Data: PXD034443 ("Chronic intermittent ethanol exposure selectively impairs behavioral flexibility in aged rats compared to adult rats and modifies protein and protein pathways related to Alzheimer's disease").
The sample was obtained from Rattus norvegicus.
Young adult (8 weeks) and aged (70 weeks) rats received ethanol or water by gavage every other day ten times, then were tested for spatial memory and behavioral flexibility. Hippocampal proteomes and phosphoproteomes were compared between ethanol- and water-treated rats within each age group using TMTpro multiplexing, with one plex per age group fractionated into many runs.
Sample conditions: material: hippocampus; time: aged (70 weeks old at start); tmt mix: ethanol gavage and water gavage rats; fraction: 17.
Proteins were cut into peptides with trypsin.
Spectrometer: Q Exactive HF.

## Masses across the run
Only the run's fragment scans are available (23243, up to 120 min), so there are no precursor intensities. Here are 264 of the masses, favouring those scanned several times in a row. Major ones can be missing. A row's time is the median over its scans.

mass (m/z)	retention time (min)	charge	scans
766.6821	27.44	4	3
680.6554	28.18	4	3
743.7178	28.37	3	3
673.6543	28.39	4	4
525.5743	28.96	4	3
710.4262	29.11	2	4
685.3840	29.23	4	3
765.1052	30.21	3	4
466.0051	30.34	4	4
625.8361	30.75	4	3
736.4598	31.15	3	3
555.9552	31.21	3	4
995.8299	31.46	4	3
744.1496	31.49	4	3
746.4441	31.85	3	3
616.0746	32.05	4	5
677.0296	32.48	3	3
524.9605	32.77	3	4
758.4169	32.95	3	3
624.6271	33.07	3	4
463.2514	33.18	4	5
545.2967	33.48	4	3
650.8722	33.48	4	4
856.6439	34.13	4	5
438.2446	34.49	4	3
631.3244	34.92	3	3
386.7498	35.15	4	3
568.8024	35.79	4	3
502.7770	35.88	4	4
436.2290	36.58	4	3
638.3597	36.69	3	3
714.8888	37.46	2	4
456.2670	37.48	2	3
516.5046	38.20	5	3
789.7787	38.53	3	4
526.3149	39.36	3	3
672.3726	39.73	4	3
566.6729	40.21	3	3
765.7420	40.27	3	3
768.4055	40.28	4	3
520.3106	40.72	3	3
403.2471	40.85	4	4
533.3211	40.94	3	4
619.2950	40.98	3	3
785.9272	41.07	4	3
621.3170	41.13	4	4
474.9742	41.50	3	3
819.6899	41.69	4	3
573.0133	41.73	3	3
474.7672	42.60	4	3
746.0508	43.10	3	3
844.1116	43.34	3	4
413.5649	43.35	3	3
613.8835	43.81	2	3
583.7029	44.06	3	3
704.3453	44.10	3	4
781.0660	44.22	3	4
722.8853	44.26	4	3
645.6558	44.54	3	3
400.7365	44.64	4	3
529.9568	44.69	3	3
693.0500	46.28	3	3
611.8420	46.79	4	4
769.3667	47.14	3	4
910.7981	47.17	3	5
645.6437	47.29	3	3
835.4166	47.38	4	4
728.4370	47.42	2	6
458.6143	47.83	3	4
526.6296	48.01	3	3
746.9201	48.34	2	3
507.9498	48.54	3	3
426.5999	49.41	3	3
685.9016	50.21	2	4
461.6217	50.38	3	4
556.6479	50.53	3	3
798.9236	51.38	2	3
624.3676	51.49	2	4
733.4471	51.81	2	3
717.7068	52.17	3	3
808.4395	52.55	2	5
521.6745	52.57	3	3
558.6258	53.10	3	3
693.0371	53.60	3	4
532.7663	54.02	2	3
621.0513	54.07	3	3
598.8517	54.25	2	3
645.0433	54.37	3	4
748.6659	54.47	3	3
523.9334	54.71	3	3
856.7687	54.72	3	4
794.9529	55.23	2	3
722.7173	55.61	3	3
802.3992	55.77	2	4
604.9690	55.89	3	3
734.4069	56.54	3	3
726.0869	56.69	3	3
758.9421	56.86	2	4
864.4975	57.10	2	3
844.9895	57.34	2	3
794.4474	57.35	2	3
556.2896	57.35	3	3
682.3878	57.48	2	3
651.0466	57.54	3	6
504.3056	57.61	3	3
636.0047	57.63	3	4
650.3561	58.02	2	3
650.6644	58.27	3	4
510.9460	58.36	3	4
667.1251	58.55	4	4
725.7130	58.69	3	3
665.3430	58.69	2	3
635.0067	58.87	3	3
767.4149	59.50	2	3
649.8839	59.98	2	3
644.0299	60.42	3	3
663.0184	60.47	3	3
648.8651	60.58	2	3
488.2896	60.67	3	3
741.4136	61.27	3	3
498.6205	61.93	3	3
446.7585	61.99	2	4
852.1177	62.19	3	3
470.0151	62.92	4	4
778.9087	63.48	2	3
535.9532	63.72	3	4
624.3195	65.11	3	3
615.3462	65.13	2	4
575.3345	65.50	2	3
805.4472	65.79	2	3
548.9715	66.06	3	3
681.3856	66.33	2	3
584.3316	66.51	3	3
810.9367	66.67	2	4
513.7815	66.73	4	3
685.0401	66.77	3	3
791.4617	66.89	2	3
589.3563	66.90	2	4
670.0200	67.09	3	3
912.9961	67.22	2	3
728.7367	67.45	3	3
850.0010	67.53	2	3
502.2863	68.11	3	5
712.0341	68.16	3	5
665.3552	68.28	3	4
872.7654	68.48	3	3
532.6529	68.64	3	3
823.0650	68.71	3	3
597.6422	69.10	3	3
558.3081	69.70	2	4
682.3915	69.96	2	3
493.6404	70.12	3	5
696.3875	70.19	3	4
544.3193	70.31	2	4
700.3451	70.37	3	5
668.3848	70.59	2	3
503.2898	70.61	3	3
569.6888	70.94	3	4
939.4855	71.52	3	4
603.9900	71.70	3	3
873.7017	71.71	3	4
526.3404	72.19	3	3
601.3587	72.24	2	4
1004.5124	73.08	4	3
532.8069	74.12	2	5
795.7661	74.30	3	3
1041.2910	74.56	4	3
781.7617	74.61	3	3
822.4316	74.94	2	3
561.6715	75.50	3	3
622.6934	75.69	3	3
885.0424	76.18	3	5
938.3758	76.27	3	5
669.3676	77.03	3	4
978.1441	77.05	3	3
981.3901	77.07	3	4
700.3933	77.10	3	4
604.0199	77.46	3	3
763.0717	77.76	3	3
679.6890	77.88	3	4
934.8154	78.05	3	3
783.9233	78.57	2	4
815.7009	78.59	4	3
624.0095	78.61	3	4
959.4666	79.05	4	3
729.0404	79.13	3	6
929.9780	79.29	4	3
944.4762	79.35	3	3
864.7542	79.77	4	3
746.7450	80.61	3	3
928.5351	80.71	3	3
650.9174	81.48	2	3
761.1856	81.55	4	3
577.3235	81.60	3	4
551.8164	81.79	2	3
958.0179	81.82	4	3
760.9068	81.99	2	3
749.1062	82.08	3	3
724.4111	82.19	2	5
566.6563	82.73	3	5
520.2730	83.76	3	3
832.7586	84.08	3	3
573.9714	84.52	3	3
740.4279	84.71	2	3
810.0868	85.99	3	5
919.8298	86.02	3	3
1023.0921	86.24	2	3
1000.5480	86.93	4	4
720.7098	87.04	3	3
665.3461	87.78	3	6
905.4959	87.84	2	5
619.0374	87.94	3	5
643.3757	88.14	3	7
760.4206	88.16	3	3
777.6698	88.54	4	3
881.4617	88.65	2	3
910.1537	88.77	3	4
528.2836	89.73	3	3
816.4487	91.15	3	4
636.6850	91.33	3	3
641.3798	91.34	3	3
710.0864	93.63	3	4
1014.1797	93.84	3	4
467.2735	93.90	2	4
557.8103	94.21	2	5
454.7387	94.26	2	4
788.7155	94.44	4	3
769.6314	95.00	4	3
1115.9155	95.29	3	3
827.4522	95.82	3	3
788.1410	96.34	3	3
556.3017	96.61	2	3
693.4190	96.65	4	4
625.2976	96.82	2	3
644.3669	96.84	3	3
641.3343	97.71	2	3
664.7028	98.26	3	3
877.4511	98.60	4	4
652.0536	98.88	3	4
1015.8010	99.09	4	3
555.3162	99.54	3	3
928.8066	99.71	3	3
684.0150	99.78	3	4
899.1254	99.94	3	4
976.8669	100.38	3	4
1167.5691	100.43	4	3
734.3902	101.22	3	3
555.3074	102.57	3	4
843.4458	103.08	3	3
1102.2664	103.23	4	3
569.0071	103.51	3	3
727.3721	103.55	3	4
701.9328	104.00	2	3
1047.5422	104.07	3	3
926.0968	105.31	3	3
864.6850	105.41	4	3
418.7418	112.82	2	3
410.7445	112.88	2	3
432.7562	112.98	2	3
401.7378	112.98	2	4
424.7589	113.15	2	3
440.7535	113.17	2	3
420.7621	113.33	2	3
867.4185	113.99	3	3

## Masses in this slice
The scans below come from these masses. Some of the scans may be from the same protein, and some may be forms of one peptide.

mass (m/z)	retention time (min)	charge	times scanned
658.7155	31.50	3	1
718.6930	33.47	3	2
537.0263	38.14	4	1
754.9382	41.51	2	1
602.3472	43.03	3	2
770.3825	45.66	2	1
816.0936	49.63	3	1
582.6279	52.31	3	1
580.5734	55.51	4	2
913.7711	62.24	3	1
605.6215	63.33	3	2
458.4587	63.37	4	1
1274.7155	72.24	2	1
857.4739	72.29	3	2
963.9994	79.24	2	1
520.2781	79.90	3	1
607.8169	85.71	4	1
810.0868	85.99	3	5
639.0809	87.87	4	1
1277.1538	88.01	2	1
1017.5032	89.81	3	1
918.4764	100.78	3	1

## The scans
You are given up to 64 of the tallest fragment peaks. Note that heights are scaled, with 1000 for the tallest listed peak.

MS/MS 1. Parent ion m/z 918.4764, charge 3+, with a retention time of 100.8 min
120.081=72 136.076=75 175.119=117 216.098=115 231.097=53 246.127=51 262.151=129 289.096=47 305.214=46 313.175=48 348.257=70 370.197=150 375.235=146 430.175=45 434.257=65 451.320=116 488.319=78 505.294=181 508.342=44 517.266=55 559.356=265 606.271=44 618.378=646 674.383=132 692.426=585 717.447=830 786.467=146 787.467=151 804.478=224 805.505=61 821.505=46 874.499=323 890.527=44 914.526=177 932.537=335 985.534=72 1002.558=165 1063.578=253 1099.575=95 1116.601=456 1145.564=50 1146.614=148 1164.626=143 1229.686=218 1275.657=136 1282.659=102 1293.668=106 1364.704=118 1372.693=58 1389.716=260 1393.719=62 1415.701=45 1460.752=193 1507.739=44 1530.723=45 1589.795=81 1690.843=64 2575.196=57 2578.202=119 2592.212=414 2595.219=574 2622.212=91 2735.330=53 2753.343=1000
Candidates, best first: {"(tmtpro)-EAIVSQMTEAC(cam)LNQSLDALLSR": "99%"}
Explained peaks: 175.119 y1 +R; 262.151 y2 +S; 375.235 y3 +L; 488.319 y4 +L; 559.356 y5 +A; 674.383 y6 +D; 787.467 y7 +L; 874.499 y8 +S; 1002.558 y9 +Q; 1116.601 y10 +N; 1229.686 y11 +L; 1389.716 y12 +C(cam); 1460.752 y13 +A; 1589.795 y14 +E; 1690.843 y15 +T; 434.257 b1 +(tmtpro)-E; 505.294 b2 +A; 618.378 b3 +I; 717.447 b4 +V; 804.478 b5 +S; 932.537 b6 +Q; 1063.578 b7 +M; 1164.626 b8 +T; 1293.668 b9 +E; 1364.704 b10 +A; 985.534 y9-NH3; 1099.575 y10-NH3; 1372.693 y12-NH3; 786.467 b5-H2O; 914.526 b6-H2O; 1146.614 b8-H2O; 1275.657 b9-H2O; 216.098 int. SQ; 231.097 int. TE; 305.214 cleaved tag

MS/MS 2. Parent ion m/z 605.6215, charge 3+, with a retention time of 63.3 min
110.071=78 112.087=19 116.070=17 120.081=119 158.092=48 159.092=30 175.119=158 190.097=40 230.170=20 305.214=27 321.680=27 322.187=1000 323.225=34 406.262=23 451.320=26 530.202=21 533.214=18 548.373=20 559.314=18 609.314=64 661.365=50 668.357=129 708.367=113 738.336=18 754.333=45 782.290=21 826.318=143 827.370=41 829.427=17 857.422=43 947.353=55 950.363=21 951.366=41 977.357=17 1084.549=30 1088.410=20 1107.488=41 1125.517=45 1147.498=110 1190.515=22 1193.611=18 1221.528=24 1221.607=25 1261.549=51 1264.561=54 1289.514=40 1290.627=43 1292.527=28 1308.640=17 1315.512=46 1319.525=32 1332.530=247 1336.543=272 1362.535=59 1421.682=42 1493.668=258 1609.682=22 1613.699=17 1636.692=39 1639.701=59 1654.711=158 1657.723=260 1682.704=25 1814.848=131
Candidates, best first: {"(tmtpro)-TFDTNSDGTIDFR plus a sodium ion in place of a proton (+21.982 Da), site not determined": "40%"}
Explained peaks: 175.119 y1 +R; 322.187 y2 +F; 708.367 y6; 1147.498 y10; 406.262 b1 +(tmtpro)-T; 668.357 b3 +FD; 1107.488 b7; 1493.668 b11; 158.092 y1-NH3; 827.370 y7-H2O; 1814.848 parent; 112.087 immonium R-NH3; 120.081 immonium F; 305.214 cleaved tag

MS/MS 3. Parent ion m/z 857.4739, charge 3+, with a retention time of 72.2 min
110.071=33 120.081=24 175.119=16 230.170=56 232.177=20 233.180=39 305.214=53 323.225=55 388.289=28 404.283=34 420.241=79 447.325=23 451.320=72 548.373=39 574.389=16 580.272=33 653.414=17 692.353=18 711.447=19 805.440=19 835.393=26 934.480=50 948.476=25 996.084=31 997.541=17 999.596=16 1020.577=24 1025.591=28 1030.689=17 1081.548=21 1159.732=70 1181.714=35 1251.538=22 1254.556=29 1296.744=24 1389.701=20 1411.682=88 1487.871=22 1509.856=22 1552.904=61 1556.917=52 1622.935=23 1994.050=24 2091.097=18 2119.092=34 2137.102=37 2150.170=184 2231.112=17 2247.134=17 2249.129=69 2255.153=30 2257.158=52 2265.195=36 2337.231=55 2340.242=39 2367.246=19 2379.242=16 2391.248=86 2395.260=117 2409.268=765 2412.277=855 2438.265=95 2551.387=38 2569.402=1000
Candidates, best first: {"(tmtpro)-DC(cam)PTGILNVDEFK(tmtpro)K(tmtpro) and a sodium ion in place of a proton (+21.982 Da), position not fixed by the fragments": "40%"}
Explained peaks: 451.320 y1 +K(tmtpro); 1030.689 y3 +FK(tmtpro); 1159.732 y4 +E; 1296.744 y5 +D(na); 1509.856 y7 +NV; 1622.935 y8 +L; 996.084 y12++; 420.241 b1 +(tmtpro)-D; 580.272 b2 +C(cam); 835.393 b5 +PTG; 948.476 b6 +I; 1411.682 b10; 120.081 immonium F; 305.214 cleaved tag

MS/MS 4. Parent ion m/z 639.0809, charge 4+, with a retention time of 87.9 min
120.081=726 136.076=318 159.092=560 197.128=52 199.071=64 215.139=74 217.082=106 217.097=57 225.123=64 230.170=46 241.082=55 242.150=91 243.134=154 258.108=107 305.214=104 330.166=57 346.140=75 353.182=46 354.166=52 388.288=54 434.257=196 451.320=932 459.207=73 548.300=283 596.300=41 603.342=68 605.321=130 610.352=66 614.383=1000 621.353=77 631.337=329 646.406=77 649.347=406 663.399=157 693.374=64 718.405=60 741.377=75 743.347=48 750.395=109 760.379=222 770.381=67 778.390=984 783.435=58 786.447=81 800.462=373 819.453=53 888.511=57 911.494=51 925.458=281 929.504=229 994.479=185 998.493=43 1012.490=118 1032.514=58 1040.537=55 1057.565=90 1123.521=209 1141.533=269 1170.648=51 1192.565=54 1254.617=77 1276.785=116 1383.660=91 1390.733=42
Candidates, best first: {"(tmtpro)-ENTEFSELELQEWYK(tmtpro)": "99%"}
Explained peaks: 451.320 y1 +K(tmtpro); 614.383 y2 +Y; 800.462 y3 +W; 929.504 y4 +E; 1057.565 y5 +Q; 1170.648 y6 +L; 434.257 b1 +(tmtpro)-E; 548.300 b2 +N; 649.347 b3 +T; 778.390 b4 +E; 925.458 b5 +F; 1012.490 b6 +S; 1141.533 b7 +E; 1254.617 b8 +L; 1383.660 b9 +E; 783.435 y3-NH3; 911.494 y4-H2O; 1040.537 y5-NH3; 631.337 b3-H2O; 760.379 b4-H2O; 994.479 b6-H2O; 1123.521 b7-H2O; 621.353 a3; 750.395 a4; 199.071 int. SE-H2O; 215.139 int. EL-CO; 217.082 int. SE; 225.123 int. EL-H2O; 242.150 int. LQ; 243.134 int. EL; 258.108 int. QE; 330.166 int. SEL; 459.207 int. SELE; 120.081 immonium F; 136.076 immonium Y; 159.092 immonium W; 305.214 cleaved tag
Probably co-isolated: (tmtpro)-DQGLTEEDIVFLPQPDK(tmtpro), charge 4, m/z 638.85; its peaks: 605.321 b3; 663.399 y3; 718.405 b4; 819.453 b5; 888.511 y5; 1192.565 b8

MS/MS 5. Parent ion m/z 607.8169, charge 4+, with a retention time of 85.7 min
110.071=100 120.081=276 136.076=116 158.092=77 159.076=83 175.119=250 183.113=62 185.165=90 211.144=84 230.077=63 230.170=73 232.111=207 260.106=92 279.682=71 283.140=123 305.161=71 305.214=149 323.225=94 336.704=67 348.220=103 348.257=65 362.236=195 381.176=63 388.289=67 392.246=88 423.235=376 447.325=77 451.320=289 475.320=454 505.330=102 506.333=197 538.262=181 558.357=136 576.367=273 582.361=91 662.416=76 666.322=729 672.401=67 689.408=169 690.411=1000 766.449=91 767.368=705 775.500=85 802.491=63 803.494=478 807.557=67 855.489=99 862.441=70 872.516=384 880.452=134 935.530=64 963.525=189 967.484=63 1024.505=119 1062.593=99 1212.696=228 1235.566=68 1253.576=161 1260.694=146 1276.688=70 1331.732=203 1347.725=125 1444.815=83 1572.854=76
Candidates, best first: {"(tmtpro)-GITNLC(cam)VIGGDGSLTGADTFR": "99%"}
Explained peaks: 175.119 y1 +R; 423.235 y3 +TF; 538.262 y4 +D; 666.322 y6 +GA; 767.368 y7 +T; 880.452 y8 +L; 967.484 y9 +S; 1024.505 y10 +G; 1253.576 y13 +GGD; 362.236 b1 +(tmtpro)-G; 475.320 b2 +I; 576.367 b3 +T; 690.411 b4 +N; 803.494 b5 +L; 963.525 b6 +C(cam); 1062.593 b7 +V; 158.092 y1-NH3; 305.161 y2-NH3; 862.441 y8-H2O; 1235.566 y13-H2O; 558.357 b3-H2O; 672.401 b4-H2O; 447.325 a2; 662.416 a4; 775.500 a5; 935.530 a6; 159.076 int. TG; 230.077 int. GGD; 232.111 int. C(cam)V-CO; 260.106 int. C(cam)V; 120.081 immonium F; 305.214 cleaved tag

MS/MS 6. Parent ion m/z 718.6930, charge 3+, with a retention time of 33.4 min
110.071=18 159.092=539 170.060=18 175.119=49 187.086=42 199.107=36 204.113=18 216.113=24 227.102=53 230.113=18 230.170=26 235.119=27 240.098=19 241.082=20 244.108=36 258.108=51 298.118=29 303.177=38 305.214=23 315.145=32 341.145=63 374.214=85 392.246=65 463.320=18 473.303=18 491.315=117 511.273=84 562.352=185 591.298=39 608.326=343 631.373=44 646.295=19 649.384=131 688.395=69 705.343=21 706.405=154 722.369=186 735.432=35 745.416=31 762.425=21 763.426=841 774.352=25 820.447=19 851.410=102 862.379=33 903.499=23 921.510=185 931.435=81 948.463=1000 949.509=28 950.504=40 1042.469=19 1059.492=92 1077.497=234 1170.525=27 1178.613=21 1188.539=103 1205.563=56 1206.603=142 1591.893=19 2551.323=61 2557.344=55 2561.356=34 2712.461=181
Candidates, best first: {"(tmtpro)-SVASGGWQEPENPHAQR": "99%"}
Explained peaks: 175.119 y1 +R; 303.177 y2 +Q; 374.214 y3 +A; 511.273 y4 +H; 608.326 y5 +P; 722.369 y6 +N; 851.410 y7 +E; 948.463 y8 +P; 1077.497 y9 +E; 1205.563 y10 +Q; 392.246 b1 +(tmtpro)-S; 491.315 b2 +V; 562.352 b3 +A; 649.384 b4 +S; 706.405 b5 +G; 763.426 b6 +G; 949.509 b7 +W; 1206.603 b9 +QE; 591.298 y5-NH3; 705.343 y6-NH3; 931.435 y8-NH3; 1059.492 y9-H2O; 1188.539 y10-NH3; 473.303 b2-H2O; 631.373 b4-H2O; 688.395 b5-H2O; 745.416 b6-H2O; 463.320 a2; 735.432 a6; 921.510 a7; 1178.613 a9; 199.107 int. EP-CO; 216.113 int. GW-CO; 227.102 int. EP; 230.113 int. QE-CO; 235.119 int. PH; 240.098 int. QE-H2O; 244.108 int. GW; 258.108 int. QE; 315.145 int. WQ; 341.145 int. PEN; 646.295 int. PENPHA; 110.071 immonium H; 159.092 immonium W; 305.214 cleaved tag

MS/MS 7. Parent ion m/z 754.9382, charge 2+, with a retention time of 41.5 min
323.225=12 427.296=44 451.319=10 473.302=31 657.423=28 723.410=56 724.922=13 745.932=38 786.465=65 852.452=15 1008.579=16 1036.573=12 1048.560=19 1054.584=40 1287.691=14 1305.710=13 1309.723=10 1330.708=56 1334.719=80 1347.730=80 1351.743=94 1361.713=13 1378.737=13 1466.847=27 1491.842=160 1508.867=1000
Candidates, best first: no peptide assigned

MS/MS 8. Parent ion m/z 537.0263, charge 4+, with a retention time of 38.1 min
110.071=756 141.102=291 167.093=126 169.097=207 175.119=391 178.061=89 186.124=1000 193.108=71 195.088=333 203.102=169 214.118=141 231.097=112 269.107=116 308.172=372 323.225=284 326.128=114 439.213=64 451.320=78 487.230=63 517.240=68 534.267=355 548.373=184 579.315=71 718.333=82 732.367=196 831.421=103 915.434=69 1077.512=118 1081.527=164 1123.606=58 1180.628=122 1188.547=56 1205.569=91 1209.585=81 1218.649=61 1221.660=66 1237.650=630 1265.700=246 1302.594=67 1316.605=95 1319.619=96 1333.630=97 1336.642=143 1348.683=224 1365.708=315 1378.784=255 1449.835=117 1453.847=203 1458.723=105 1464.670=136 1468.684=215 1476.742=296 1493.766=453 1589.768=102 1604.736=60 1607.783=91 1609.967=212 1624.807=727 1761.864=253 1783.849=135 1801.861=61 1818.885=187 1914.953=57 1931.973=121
Candidates, best first: {"(tmtpro)-NVLGHMQQGGSPTPFDR": "60%"}
Explained peaks: 175.119 y1 +R; 534.267 y4 +PFD; 732.367 y6 +PT; 517.240 y4-NH3; 915.434 y9-H2O; 1302.594 y12-H2O; 1493.766 b12-NH3; 110.071 immonium H

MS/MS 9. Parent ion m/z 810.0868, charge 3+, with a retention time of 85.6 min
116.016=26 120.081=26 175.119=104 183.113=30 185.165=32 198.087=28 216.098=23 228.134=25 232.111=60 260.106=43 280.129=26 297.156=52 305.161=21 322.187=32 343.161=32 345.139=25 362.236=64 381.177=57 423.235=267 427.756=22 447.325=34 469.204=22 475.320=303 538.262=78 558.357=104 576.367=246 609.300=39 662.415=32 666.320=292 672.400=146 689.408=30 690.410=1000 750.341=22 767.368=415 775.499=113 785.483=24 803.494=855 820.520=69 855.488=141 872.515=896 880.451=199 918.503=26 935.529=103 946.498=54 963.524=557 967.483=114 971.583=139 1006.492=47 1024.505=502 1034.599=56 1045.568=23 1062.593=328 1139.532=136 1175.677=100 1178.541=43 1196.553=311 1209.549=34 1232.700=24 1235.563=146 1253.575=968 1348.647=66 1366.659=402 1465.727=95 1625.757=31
Same neutral mass as scan 5, in a different charge state and at about the same time. Recurring here: that scan's y3, y4, y6, y7, y8, y9, y10 and y13.
Candidates, best first: {"(tmtpro)-GITNLC(cam)VIGGDGSLTGADTFR": "99%"}
Explained peaks: 175.119 y1 +R; 322.187 y2 +F; 423.235 y3 +T; 538.262 y4 +D; 609.300 y5 +A; 666.320 y6 +G; 767.368 y7 +T; 880.451 y8 +L; 967.483 y9 +S; 1024.505 y10 +G; 1139.532 y11 +D; 1196.553 y12 +G; 1253.575 y13 +G; 1366.659 y14 +I; 1465.727 y15 +V; 1625.757 y16 +C(cam); 362.236 b1 +(tmtpro)-G; 475.320 b2 +I; 576.367 b3 +T; 690.410 b4 +N; 803.494 b5 +L; 963.524 b6 +C(cam); 1062.593 b7 +V; 1175.677 b8 +I; 1232.700 b9 +G; 305.161 y2-NH3; 750.341 y7-NH3; 1006.492 y10-H2O; 1178.541 y12-H2O; 1235.563 y13-H2O; 1348.647 y14-H2O; 558.357 b3-H2O; 672.400 b4-H2O; 785.483 b5-H2O; 946.498 b6-NH3; 1045.568 b7-NH3; 447.325 a2; 662.415 a4; 775.499 a5; 935.529 a6; 1034.599 a7; 198.087 int. TN-H2O; 216.098 int. TN; 228.134 int. NL; 232.111 int. C(cam)V-CO; 260.106 int. C(cam)V; 343.161 int. IGGD; 345.139 int. TGAD; 120.081 immonium F

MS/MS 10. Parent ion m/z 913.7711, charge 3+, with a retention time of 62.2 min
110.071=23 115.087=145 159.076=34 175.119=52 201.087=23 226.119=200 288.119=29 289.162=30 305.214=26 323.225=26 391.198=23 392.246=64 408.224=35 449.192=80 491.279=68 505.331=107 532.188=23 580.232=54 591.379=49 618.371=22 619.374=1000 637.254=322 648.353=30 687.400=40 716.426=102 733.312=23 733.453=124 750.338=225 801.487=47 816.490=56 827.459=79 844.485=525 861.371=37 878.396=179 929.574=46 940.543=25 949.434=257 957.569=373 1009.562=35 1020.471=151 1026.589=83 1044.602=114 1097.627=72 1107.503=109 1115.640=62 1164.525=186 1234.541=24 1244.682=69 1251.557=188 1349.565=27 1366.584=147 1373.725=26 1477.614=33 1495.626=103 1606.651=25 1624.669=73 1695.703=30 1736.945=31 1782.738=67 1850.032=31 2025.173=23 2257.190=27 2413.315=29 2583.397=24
Candidates, best first: {"(tmtpro)-SLNPQISAEEDSGSAAQLGMC(cam)NR": "99%"}
Explained peaks: 175.119 y1 +R; 289.162 y2 +N; 449.192 y3 +C(cam); 580.232 y4 +M; 637.254 y5 +G; 750.338 y6 +L; 878.396 y7 +Q; 949.434 y8 +A; 1020.471 y9 +A; 1107.503 y10 +S; 1164.525 y11 +G; 1251.557 y12 +S; 1366.584 y13 +D; 1495.626 y14 +E; 1624.669 y15 +E; 1695.703 y16 +A; 1782.738 y17 +S; 392.246 b1 +(tmtpro)-S; 505.331 b2 +L; 619.374 b3 +N; 716.426 b4 +P; 844.485 b5 +Q; 957.569 b6 +I; 1044.602 b7 +S; 1115.640 b8 +A; 1244.682 b9 +E; 1373.725 b10 +E; 733.312 y6-NH3; 861.371 y7-NH3; 1234.541 y12-NH3; 1349.565 y13-NH3; 1477.614 y14-H2O; 1606.651 y15-H2O; 827.459 b5-NH3; 940.543 b6-NH3; 1026.589 b7-H2O; 1097.627 b8-H2O; 591.379 a3; 816.490 a5; 929.574 a6; 159.076 int. SA; 201.087 int. AE; 226.119 int. PQ; 288.119 int. SAE; 305.214 cleaved tag

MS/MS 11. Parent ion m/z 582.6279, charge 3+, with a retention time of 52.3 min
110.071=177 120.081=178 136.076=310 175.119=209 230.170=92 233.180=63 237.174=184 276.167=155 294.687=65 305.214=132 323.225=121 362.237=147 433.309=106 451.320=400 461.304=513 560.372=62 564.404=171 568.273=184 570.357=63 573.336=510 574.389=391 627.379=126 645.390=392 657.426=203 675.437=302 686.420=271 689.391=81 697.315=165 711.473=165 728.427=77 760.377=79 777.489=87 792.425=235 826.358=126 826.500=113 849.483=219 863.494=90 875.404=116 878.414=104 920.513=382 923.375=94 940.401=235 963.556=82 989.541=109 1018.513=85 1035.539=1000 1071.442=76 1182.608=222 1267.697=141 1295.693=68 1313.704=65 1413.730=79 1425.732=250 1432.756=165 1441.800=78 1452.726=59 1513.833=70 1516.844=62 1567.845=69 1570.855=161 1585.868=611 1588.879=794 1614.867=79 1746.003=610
Candidates, best first: {"(tmtpro)-GVITMNEEYETR": "99%"}
Explained peaks: 175.119 y1 +R; 276.167 y2 +T; 568.273 y4 +YE; 697.315 y5 +E; 826.358 y6 +E; 940.401 y7 +N; 1071.442 y8 +M; 362.237 b1 +(tmtpro)-G; 461.304 b2 +V; 574.389 b3 +I; 675.437 b4 +T; 920.513 b6 +MN; 923.375 y7-NH3; 657.426 b4-H2O; 433.309 a2; 136.076 immonium Y; 305.214 cleaved tag
Probably co-isolated: (tmtpro)-RGTSVDDFLK(tmtpro), charge 3, m/z 582.67; its peaks: 451.320 y1; 564.404 y2; 711.473 y3; 826.500 y4; 1035.539 b7; 1182.608 b8; 1295.693 b9

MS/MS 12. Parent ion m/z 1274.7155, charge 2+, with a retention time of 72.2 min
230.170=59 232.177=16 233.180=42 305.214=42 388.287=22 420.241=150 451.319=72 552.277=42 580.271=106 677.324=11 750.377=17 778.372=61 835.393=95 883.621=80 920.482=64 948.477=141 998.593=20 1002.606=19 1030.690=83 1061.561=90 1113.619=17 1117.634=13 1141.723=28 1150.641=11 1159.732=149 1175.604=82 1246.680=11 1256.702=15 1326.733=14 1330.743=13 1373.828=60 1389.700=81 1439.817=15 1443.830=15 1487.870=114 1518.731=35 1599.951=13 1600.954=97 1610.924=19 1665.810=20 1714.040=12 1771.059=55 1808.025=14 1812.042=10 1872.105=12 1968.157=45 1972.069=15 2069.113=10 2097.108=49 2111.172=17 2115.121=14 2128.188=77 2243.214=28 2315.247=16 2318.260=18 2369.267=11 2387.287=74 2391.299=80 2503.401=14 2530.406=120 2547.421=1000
Candidates, best first: {"(tmtpro)-DC(cam)PTGILNVDEFK(tmtpro)K(tmtpro)": "99%"}
Explained peaks: 451.319 y1 +K(tmtpro); 883.621 y2 +K(tmtpro); 1030.690 y3 +F; 1159.732 y4 +E; 1373.828 y6 +VD; 1487.870 y7 +N; 1600.954 y8 +L; 1714.040 y9 +I; 1771.059 y10 +G; 1872.105 y11 +T; 420.241 b1 +(tmtpro)-D; 580.271 b2 +C(cam); 677.324 b3 +P; 778.372 b4 +T; 835.393 b5 +G; 948.477 b6 +I; 1061.561 b7 +L; 1175.604 b8 +N; 1389.700 b10 +VD; 1518.731 b11 +E; 1665.810 b12 +F; 1141.723 y4-H2O; 2111.172 y13-H2O; 552.277 a2; 750.377 a4; 920.482 a6; 305.214 cleaved tag

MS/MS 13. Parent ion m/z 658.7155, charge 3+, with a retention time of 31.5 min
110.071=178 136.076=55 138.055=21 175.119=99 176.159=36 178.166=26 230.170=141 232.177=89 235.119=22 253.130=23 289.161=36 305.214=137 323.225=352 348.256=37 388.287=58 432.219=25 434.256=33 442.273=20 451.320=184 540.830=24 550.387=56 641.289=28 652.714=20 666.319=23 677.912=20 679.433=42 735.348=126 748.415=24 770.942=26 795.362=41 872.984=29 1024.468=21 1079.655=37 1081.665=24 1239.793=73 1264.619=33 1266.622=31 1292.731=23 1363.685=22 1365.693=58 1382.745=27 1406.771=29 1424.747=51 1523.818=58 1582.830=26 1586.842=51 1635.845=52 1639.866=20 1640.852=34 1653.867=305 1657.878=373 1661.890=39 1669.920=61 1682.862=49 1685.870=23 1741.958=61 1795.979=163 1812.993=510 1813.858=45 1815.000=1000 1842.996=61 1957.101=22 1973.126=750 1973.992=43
Candidates, best first: {"(tmtpro)-EGEDQK(tmtpro)EVK(tmtpro)": "90%"}
Explained peaks: 451.320 y1 +K(tmtpro); 550.387 y2 +V; 679.433 y3 +E; 1239.793 y5 +QK(tmtpro); 677.912 y6++ +D; 770.942 y8++ +GE; 434.256 b1 +(tmtpro)-E; 735.348 b4 +GED; 1424.747 b7 +QK(tmtpro)E; 1523.818 b8 +V; 652.714 parent-H2O+++; 305.214 cleaved tag

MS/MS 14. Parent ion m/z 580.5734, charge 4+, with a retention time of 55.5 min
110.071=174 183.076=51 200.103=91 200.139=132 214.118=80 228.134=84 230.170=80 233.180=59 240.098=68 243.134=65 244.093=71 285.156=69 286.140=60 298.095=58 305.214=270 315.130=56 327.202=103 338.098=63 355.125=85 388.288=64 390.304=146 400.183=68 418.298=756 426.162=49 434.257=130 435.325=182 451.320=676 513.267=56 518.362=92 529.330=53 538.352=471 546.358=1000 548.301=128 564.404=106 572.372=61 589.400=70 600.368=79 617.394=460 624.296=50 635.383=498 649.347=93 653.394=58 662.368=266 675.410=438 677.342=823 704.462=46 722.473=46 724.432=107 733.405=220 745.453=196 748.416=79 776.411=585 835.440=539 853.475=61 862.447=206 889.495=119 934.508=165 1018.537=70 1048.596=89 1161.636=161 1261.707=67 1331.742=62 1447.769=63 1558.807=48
Candidates, best first: {"(tmtpro)-LQAQQDAVNIVC(cam)HSK(tmtpro)": "99%"}
Explained peaks: 451.320 y1 +K(tmtpro); 538.352 y2 +S; 675.410 y3 +H; 835.440 y4 +C(cam); 934.508 y5 +V; 1161.636 y7 +NI; 1331.742 y9 +AV; 418.298 b1 +(tmtpro)-L; 546.358 b2 +Q; 617.394 b3 +A; 745.453 b4 +Q; 529.330 b2-NH3; 600.368 b3-NH3; 390.304 a1; 518.362 a2; 589.400 a3; 200.103 int. QA; 200.139 int. NI-CO; 214.118 int. VN; 228.134 int. NI; 244.093 int. QD; 285.156 int. AVN; 286.140 int. DAV; 298.095 int. C(cam)H; 315.130 int. QDA; 327.202 int. VNI; 400.183 int. DAVN; 110.071 immonium H; 305.214 cleaved tag
Probably co-isolated: (tmtpro)-ELDAEASGTLK(tmtpro), charge 3, m/z 581.33; its peaks: 564.404 y2; 662.368 b3; 722.473 y4; 733.405 b4; 862.447 b5

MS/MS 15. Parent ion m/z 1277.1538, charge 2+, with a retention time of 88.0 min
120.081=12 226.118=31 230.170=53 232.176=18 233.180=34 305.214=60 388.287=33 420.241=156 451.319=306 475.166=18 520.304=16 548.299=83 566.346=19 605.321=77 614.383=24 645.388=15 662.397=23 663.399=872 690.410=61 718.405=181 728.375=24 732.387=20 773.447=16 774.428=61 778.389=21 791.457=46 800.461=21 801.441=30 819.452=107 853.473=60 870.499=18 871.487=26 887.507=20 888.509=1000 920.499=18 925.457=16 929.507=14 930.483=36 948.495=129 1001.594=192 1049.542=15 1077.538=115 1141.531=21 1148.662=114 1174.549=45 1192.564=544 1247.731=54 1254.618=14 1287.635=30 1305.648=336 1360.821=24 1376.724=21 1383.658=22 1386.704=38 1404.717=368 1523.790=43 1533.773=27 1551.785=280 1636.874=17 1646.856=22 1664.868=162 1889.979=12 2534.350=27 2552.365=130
Same neutral mass as scan 4, in a different charge state and at about the same time. Shared peaks include that scan's b5, b7, b8, b9, y1, y2, y3 and y4.
Candidates, best first: {"(tmtpro)-ENTEFSELELQEWYK(tmtpro)": "90%"}
Explained peaks: 451.319 y1 +K(tmtpro); 614.383 y2 +Y; 800.461 y3 +W; 929.507 y4 +E; 548.299 b2 +(tmtpro)-EN; 778.389 b4 +TE; 925.457 b5 +F; 1141.531 b7 +SE; 1254.618 b8 +L; 1383.658 b9 +E; 520.304 a2; 120.081 immonium F; 305.214 cleaved tag
Probably co-isolated: (tmtpro)-DQGLTEEDIVFLPQPDK(tmtpro), charge 2, m/z 1276.69; its peaks: 566.346 y2; 605.321 b3; 663.399 y3; 718.405 b4; 791.457 y4; 819.452 b5; 888.509 y5; 948.495 b6; 1001.594 y6; 1077.538 b7; 1148.662 y7; 1192.564 b8; 1247.731 y8; 1305.648 b9; 1360.821 y9; 1404.717 b10; 1551.785 b11; 1664.868 b12; 1889.979 b14

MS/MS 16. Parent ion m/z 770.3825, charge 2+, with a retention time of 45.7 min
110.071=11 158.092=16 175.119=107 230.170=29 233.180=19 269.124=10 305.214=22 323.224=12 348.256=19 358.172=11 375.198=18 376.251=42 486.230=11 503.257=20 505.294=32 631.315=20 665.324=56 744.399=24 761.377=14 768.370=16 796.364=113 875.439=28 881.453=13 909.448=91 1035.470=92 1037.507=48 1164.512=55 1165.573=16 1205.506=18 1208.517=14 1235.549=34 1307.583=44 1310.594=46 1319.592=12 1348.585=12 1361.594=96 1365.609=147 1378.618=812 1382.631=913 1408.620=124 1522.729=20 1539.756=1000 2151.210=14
Candidates, best first: {"(tmtpro)-AEC(cam)MLQQAER": "99%"}
Explained peaks: 175.119 y1 +R; 375.198 y3 +AE; 503.257 y4 +Q; 631.315 y5 +Q; 744.399 y6 +L; 875.439 y7 +M; 1035.470 y8 +C(cam); 1164.512 y9 +E; 376.251 b1 +(tmtpro)-A; 505.294 b2 +E; 665.324 b3 +C(cam); 796.364 b4 +M; 909.448 b5 +L; 1037.507 b6 +Q; 1165.573 b7 +Q; 158.092 y1-NH3; 358.172 y3-NH3; 486.230 y4-NH3; 348.256 a1; 768.370 a4; 881.453 a5; 761.377 parent-H2O++; 1539.756 parent; 305.214 cleaved tag

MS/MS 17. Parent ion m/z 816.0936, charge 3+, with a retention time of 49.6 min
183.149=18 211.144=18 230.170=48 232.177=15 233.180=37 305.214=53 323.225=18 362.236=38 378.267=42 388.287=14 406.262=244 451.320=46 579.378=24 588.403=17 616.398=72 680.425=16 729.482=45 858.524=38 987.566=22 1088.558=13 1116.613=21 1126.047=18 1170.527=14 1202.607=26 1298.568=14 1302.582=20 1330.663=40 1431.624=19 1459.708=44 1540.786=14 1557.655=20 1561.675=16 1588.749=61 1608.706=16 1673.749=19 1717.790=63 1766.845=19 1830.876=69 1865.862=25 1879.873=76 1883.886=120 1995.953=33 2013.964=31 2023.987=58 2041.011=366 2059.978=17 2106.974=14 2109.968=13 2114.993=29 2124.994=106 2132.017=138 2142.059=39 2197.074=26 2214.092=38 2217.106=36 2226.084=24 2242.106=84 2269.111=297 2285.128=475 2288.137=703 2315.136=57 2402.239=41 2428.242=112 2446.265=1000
Candidates, best first: not identified

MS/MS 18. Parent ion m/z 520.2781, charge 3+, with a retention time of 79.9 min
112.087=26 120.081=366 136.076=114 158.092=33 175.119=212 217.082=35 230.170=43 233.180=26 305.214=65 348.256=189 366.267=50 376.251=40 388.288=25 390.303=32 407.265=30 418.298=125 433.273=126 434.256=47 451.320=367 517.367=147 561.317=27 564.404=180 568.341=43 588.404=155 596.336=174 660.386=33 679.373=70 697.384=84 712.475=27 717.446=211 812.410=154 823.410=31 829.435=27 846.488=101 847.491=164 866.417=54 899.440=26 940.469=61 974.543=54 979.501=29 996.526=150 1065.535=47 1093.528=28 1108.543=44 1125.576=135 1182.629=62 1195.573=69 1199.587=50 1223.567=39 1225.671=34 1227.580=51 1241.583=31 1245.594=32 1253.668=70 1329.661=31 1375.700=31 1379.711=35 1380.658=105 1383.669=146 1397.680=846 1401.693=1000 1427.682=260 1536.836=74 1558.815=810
Candidates, best first: {"(tmtpro)-EELSNVLAAMR with a sodium ion in place of a proton (+21.982 Da) (unlocalised)": "40%"}
Explained peaks: 175.119 y1 +R; 561.317 y5; 660.386 y6 +V; 974.543 y9 +LSN; 1125.576 y10 +E(na); 434.256 b1 +(tmtpro)-E; 899.440 b5; 1182.629 b8 +VLA; 1253.668 b9 +A; 158.092 y1-NH3; 1108.543 y10-NH3; 1225.671 a9; 1558.815 parent; 112.087 immonium R-NH3; 305.214 cleaved tag

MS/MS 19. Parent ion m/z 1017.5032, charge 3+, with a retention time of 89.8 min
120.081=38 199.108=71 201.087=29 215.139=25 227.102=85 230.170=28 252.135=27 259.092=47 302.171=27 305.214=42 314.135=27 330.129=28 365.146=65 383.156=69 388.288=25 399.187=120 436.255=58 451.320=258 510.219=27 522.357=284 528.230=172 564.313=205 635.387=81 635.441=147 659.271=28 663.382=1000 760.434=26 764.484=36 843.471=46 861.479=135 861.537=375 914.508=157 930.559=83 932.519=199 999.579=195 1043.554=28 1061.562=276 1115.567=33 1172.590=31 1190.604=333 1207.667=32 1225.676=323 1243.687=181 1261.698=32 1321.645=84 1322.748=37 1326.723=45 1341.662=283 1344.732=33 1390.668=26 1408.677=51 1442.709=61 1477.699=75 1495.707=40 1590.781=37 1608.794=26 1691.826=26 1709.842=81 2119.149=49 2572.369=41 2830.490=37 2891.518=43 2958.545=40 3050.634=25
Candidates, best first: {"(tmtpro)-MQVPTAEEMSSLTPESS(ph)PELAK(tmtpro)": "95%"}
Explained peaks: 451.320 y1 +K(tmtpro); 522.357 y2 +A; 635.441 y3 +L; 764.484 y4 +E; 861.537 y5 +P; 1115.567 y7 +SS(ph); 1341.662 y9 +PE; 1442.709 y10 +T; 436.255 b1 +(tmtpro)-M; 564.313 b2 +Q; 663.382 b3 +V; 760.434 b4 +P; 861.479 b5 +T; 932.519 b6 +A; 1061.562 b7 +E; 1190.604 b8 +E; 1321.645 b9 +M; 1408.677 b10 +S; 1495.707 b11 +S; 1608.794 b12 +L; 1709.842 b13 +T; 930.559 y6-H3PO4; 1243.687 y9-H3PO4; 1344.732 y10-H3PO4; 843.471 b5-H2O; 914.508 b6-H2O; 1043.554 b7-H2O; 1172.590 b8-H2O; 1390.668 b10-H2O; 1477.699 b11-H2O; 1590.781 b12-H2O; 1691.826 b13-H2O; 635.387 a3; 199.108 int. PT; 201.087 int. AE; 215.139 int. LT; 227.102 int. PE; 259.092 int. EE; 302.171 int. SLT; 314.135 int. PES; 330.129 int. AEE; 399.187 int. PTAE; 528.230 int. PTAEE; 659.271 int. PTAEEM; 305.214 cleaved tag

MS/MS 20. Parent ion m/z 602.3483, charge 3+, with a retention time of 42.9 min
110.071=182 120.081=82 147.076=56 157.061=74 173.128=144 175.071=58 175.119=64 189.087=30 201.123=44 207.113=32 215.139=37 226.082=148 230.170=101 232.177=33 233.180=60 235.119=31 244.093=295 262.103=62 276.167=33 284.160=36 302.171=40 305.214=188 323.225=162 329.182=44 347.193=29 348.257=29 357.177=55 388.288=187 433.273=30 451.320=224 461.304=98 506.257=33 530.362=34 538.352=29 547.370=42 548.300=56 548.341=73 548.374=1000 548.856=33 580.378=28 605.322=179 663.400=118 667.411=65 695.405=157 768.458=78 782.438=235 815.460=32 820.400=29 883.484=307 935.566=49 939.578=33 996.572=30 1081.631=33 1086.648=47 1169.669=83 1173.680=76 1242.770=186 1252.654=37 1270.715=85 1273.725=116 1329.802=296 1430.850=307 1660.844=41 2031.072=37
Candidates, best first: {"SSSITSFK(tmtpro)DPK(tmtpro)": "99%"}
Explained peaks: 451.320 y1 +K(tmtpro); 548.374 y2 +P; 663.400 y3 +D; 1242.770 y5 +FK(tmtpro); 1329.802 y6 +S; 1430.850 y7 +T; 175.071 b2 +SS; 262.103 b3 +S; 530.362 y2-H2O; 157.061 b2-H2O; 244.093 b3-H2O; 357.177 b4-H2O; 147.076 a2; 173.128 int. SI-CO; 189.087 int. TS; 201.123 int. SI; 215.139 int. IT; 284.160 int. SIT-H2O; 302.171 int. SIT; 580.378 int. FK(tmtpro); 667.411 int. SFK(tmtpro); 695.405 int. FK(tmtpro)D; 768.458 int. TSFK(tmtpro); 782.438 int. SFK(tmtpro)D; 120.081 immonium F; 305.214 cleaved tag

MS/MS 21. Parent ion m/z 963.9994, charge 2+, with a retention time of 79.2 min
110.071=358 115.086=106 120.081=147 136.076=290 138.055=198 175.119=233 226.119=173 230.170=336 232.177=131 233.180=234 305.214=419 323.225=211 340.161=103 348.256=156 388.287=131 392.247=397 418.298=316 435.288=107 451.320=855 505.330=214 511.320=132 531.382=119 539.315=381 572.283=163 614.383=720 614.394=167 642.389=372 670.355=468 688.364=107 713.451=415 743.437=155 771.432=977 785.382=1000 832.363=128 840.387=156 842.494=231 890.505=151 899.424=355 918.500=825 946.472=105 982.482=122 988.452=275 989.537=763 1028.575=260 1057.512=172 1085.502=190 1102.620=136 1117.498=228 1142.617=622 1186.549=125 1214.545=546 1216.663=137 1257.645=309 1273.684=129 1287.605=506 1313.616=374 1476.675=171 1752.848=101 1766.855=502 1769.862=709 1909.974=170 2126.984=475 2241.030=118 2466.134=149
Candidates, best first: {"(tmtpro)-SFMN(deam)NWEVYK(tmtpro)": "99%"}
Explained peaks: 451.320 y1 +K(tmtpro); 614.383 y2 +Y; 713.451 y3 +V; 842.494 y4 +E; 1028.575 y5 +W; 1142.617 y6 +N; 1257.645 y7 +N(deam); 392.247 b1 +(tmtpro)-S; 539.315 b2 +F; 670.355 b3 +M; 785.382 b4 +N(deam); 899.424 b5 +N; 1085.502 b6 +W; 1214.545 b7 +E; 1313.616 b8 +V; 1476.675 b9 +Y; 511.320 a2; 1057.512 a6; 1186.549 a7; 120.081 immonium F; 136.076 immonium Y; 305.214 cleaved tag

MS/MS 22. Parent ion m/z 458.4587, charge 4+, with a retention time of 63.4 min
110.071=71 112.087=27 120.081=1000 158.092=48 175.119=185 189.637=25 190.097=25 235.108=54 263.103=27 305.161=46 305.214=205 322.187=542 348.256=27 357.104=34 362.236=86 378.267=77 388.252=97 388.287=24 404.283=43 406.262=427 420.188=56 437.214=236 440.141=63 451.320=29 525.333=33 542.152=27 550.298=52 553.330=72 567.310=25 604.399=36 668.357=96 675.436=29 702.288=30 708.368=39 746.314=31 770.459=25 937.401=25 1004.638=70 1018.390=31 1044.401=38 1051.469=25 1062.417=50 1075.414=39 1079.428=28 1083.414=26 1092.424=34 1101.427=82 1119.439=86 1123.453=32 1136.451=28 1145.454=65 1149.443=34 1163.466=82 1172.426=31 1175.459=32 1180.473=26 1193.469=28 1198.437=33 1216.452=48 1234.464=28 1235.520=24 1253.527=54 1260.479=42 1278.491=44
Candidates, best first: {"(tmtpro)-TFDTNSDGTIDFR + a calcium ion in place of two protons (+37.947 Da) (site open)": "90%"}
Explained peaks: 175.119 y1 +R; 322.187 y2 +F; 437.214 y3 +D; 550.298 y4 +I; 708.368 y6 +GT; 1062.417 y9 +NSD(ca); 1163.466 y10 +T; 1278.491 y11 +D; 406.262 b1 +(tmtpro)-T; 553.330 b2 +F; 668.357 b3 +D; 1123.453 b7; 1180.473 b8 +G; 158.092 y1-NH3; 305.161 y2-NH3; 420.188 y3-NH3; 1044.401 y9-H2O; 1145.454 y10-H2O; 1260.479 y11-H2O; 378.267 a1; 525.333 a2; 235.108 int. FD-CO; 263.103 int. FD; 112.087 immonium R-NH3; 120.081 immonium F; 305.214 cleaved tag

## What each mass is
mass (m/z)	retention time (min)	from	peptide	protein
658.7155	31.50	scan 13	(tmtpro)-EGEDQK(tmtpro)EVK(tmtpro)	Dctn4
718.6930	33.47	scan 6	(tmtpro)-SVASGGWQEPENPHAQR	Dctn4
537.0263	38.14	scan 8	(tmtpro)-NVLGHMQQGGSPTPFDR (uncertain)	a variant or close relative of Pfkm, if the peptide is right
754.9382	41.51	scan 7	unknown	-
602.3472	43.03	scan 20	SSSITSFK(tmtpro)DPK(tmtpro)	Lcp1
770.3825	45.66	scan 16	(tmtpro)-AEC(cam)MLQQAER	Lcp1
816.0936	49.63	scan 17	unknown	-
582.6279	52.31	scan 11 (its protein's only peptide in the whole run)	(tmtpro)-GVITMNEEYETR	Ptpmt1 (rests on one peptide)
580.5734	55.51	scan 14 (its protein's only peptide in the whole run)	(tmtpro)-LQAQQDAVNIVC(cam)HSK(tmtpro)	Psmd4 (rests on one peptide)
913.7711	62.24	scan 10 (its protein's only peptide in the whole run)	(tmtpro)-SLNPQISAEEDSGSAAQLGMC(cam)NR	Htt (rests on one peptide)
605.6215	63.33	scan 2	(tmtpro)-TFDTNSDGTIDFR, carrying a sodium ion in place of a proton (+21.982 Da) at an undetermined site (only a guess)	Hpca (or a close relative), if the peptide is right
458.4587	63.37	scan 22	(tmtpro)-TFDTNSDGTIDFR plus a calcium ion in place of two protons (+37.947 Da), site not determined	Hpca (or a close relative)
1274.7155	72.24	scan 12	(tmtpro)-DC(cam)PTGILNVDEFK(tmtpro)K(tmtpro)	Hpca
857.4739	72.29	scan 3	(tmtpro)-DC(cam)PTGILNVDEFK(tmtpro)K(tmtpro) with a sodium ion in place of a proton (+21.982 Da); the site is not settled (only a guess)	Hpca, if the peptide is right
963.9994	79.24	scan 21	(tmtpro)-SFMN(deam)NWEVYK(tmtpro)	Pfkm
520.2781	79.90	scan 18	(tmtpro)-EELSNVLAAMR plus a sodium ion in place of a proton (+21.982 Da), site not determined (only a guess)	Rpl36, if the peptide is right
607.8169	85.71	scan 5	(tmtpro)-GITNLC(cam)VIGGDGSLTGADTFR	Pfkm
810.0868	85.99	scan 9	(tmtpro)-GITNLC(cam)VIGGDGSLTGADTFR	Pfkm
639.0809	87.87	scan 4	(tmtpro)-ENTEFSELELQEWYK(tmtpro)	Hpca
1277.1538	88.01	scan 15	(tmtpro)-ENTEFSELELQEWYK(tmtpro)	Hpca
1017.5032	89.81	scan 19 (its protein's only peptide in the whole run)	(tmtpro)-MQVPTAEEMSSLTPESS(ph)PELAK(tmtpro)	Brsk1 (rests on one peptide)
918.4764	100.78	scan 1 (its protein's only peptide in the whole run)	(tmtpro)-EAIVSQMTEAC(cam)LNQSLDALLSR	Ripk2 (rests on one peptide)

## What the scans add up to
- Scans 4, 12, 15 and 22: 3 peptides of Neuron-specific calcium-binding protein hippocalcin (Hpca, P84076). These scans cover residues 18-32, 37-50 and 71-83 of its 193 residues. 1 of the peptides could also come from a close relative. Scans 2 and 3 may belong here too.
- Scans 5, 9 and 21: 2 peptides of ATP-dependent 6-phosphofructokinase, muscle type (Pfkm, P47858). These scans cover residues 109-129 and 377-386 of its 780 residues. Scan 8 may belong here too.
- Scans 6 and 13: 2 peptides of Dynactin subunit 4 (Dctn4, Q9QUR2). These scans cover residues 127-143 and 214-222 of its 467 residues.
- Scans 16 and 20: 2 peptides of Lymphocyte cytosolic protein 1 (Lcp1, A0A8I6G984). These scans cover residues 426-435 and 627-637 of its 719 residues.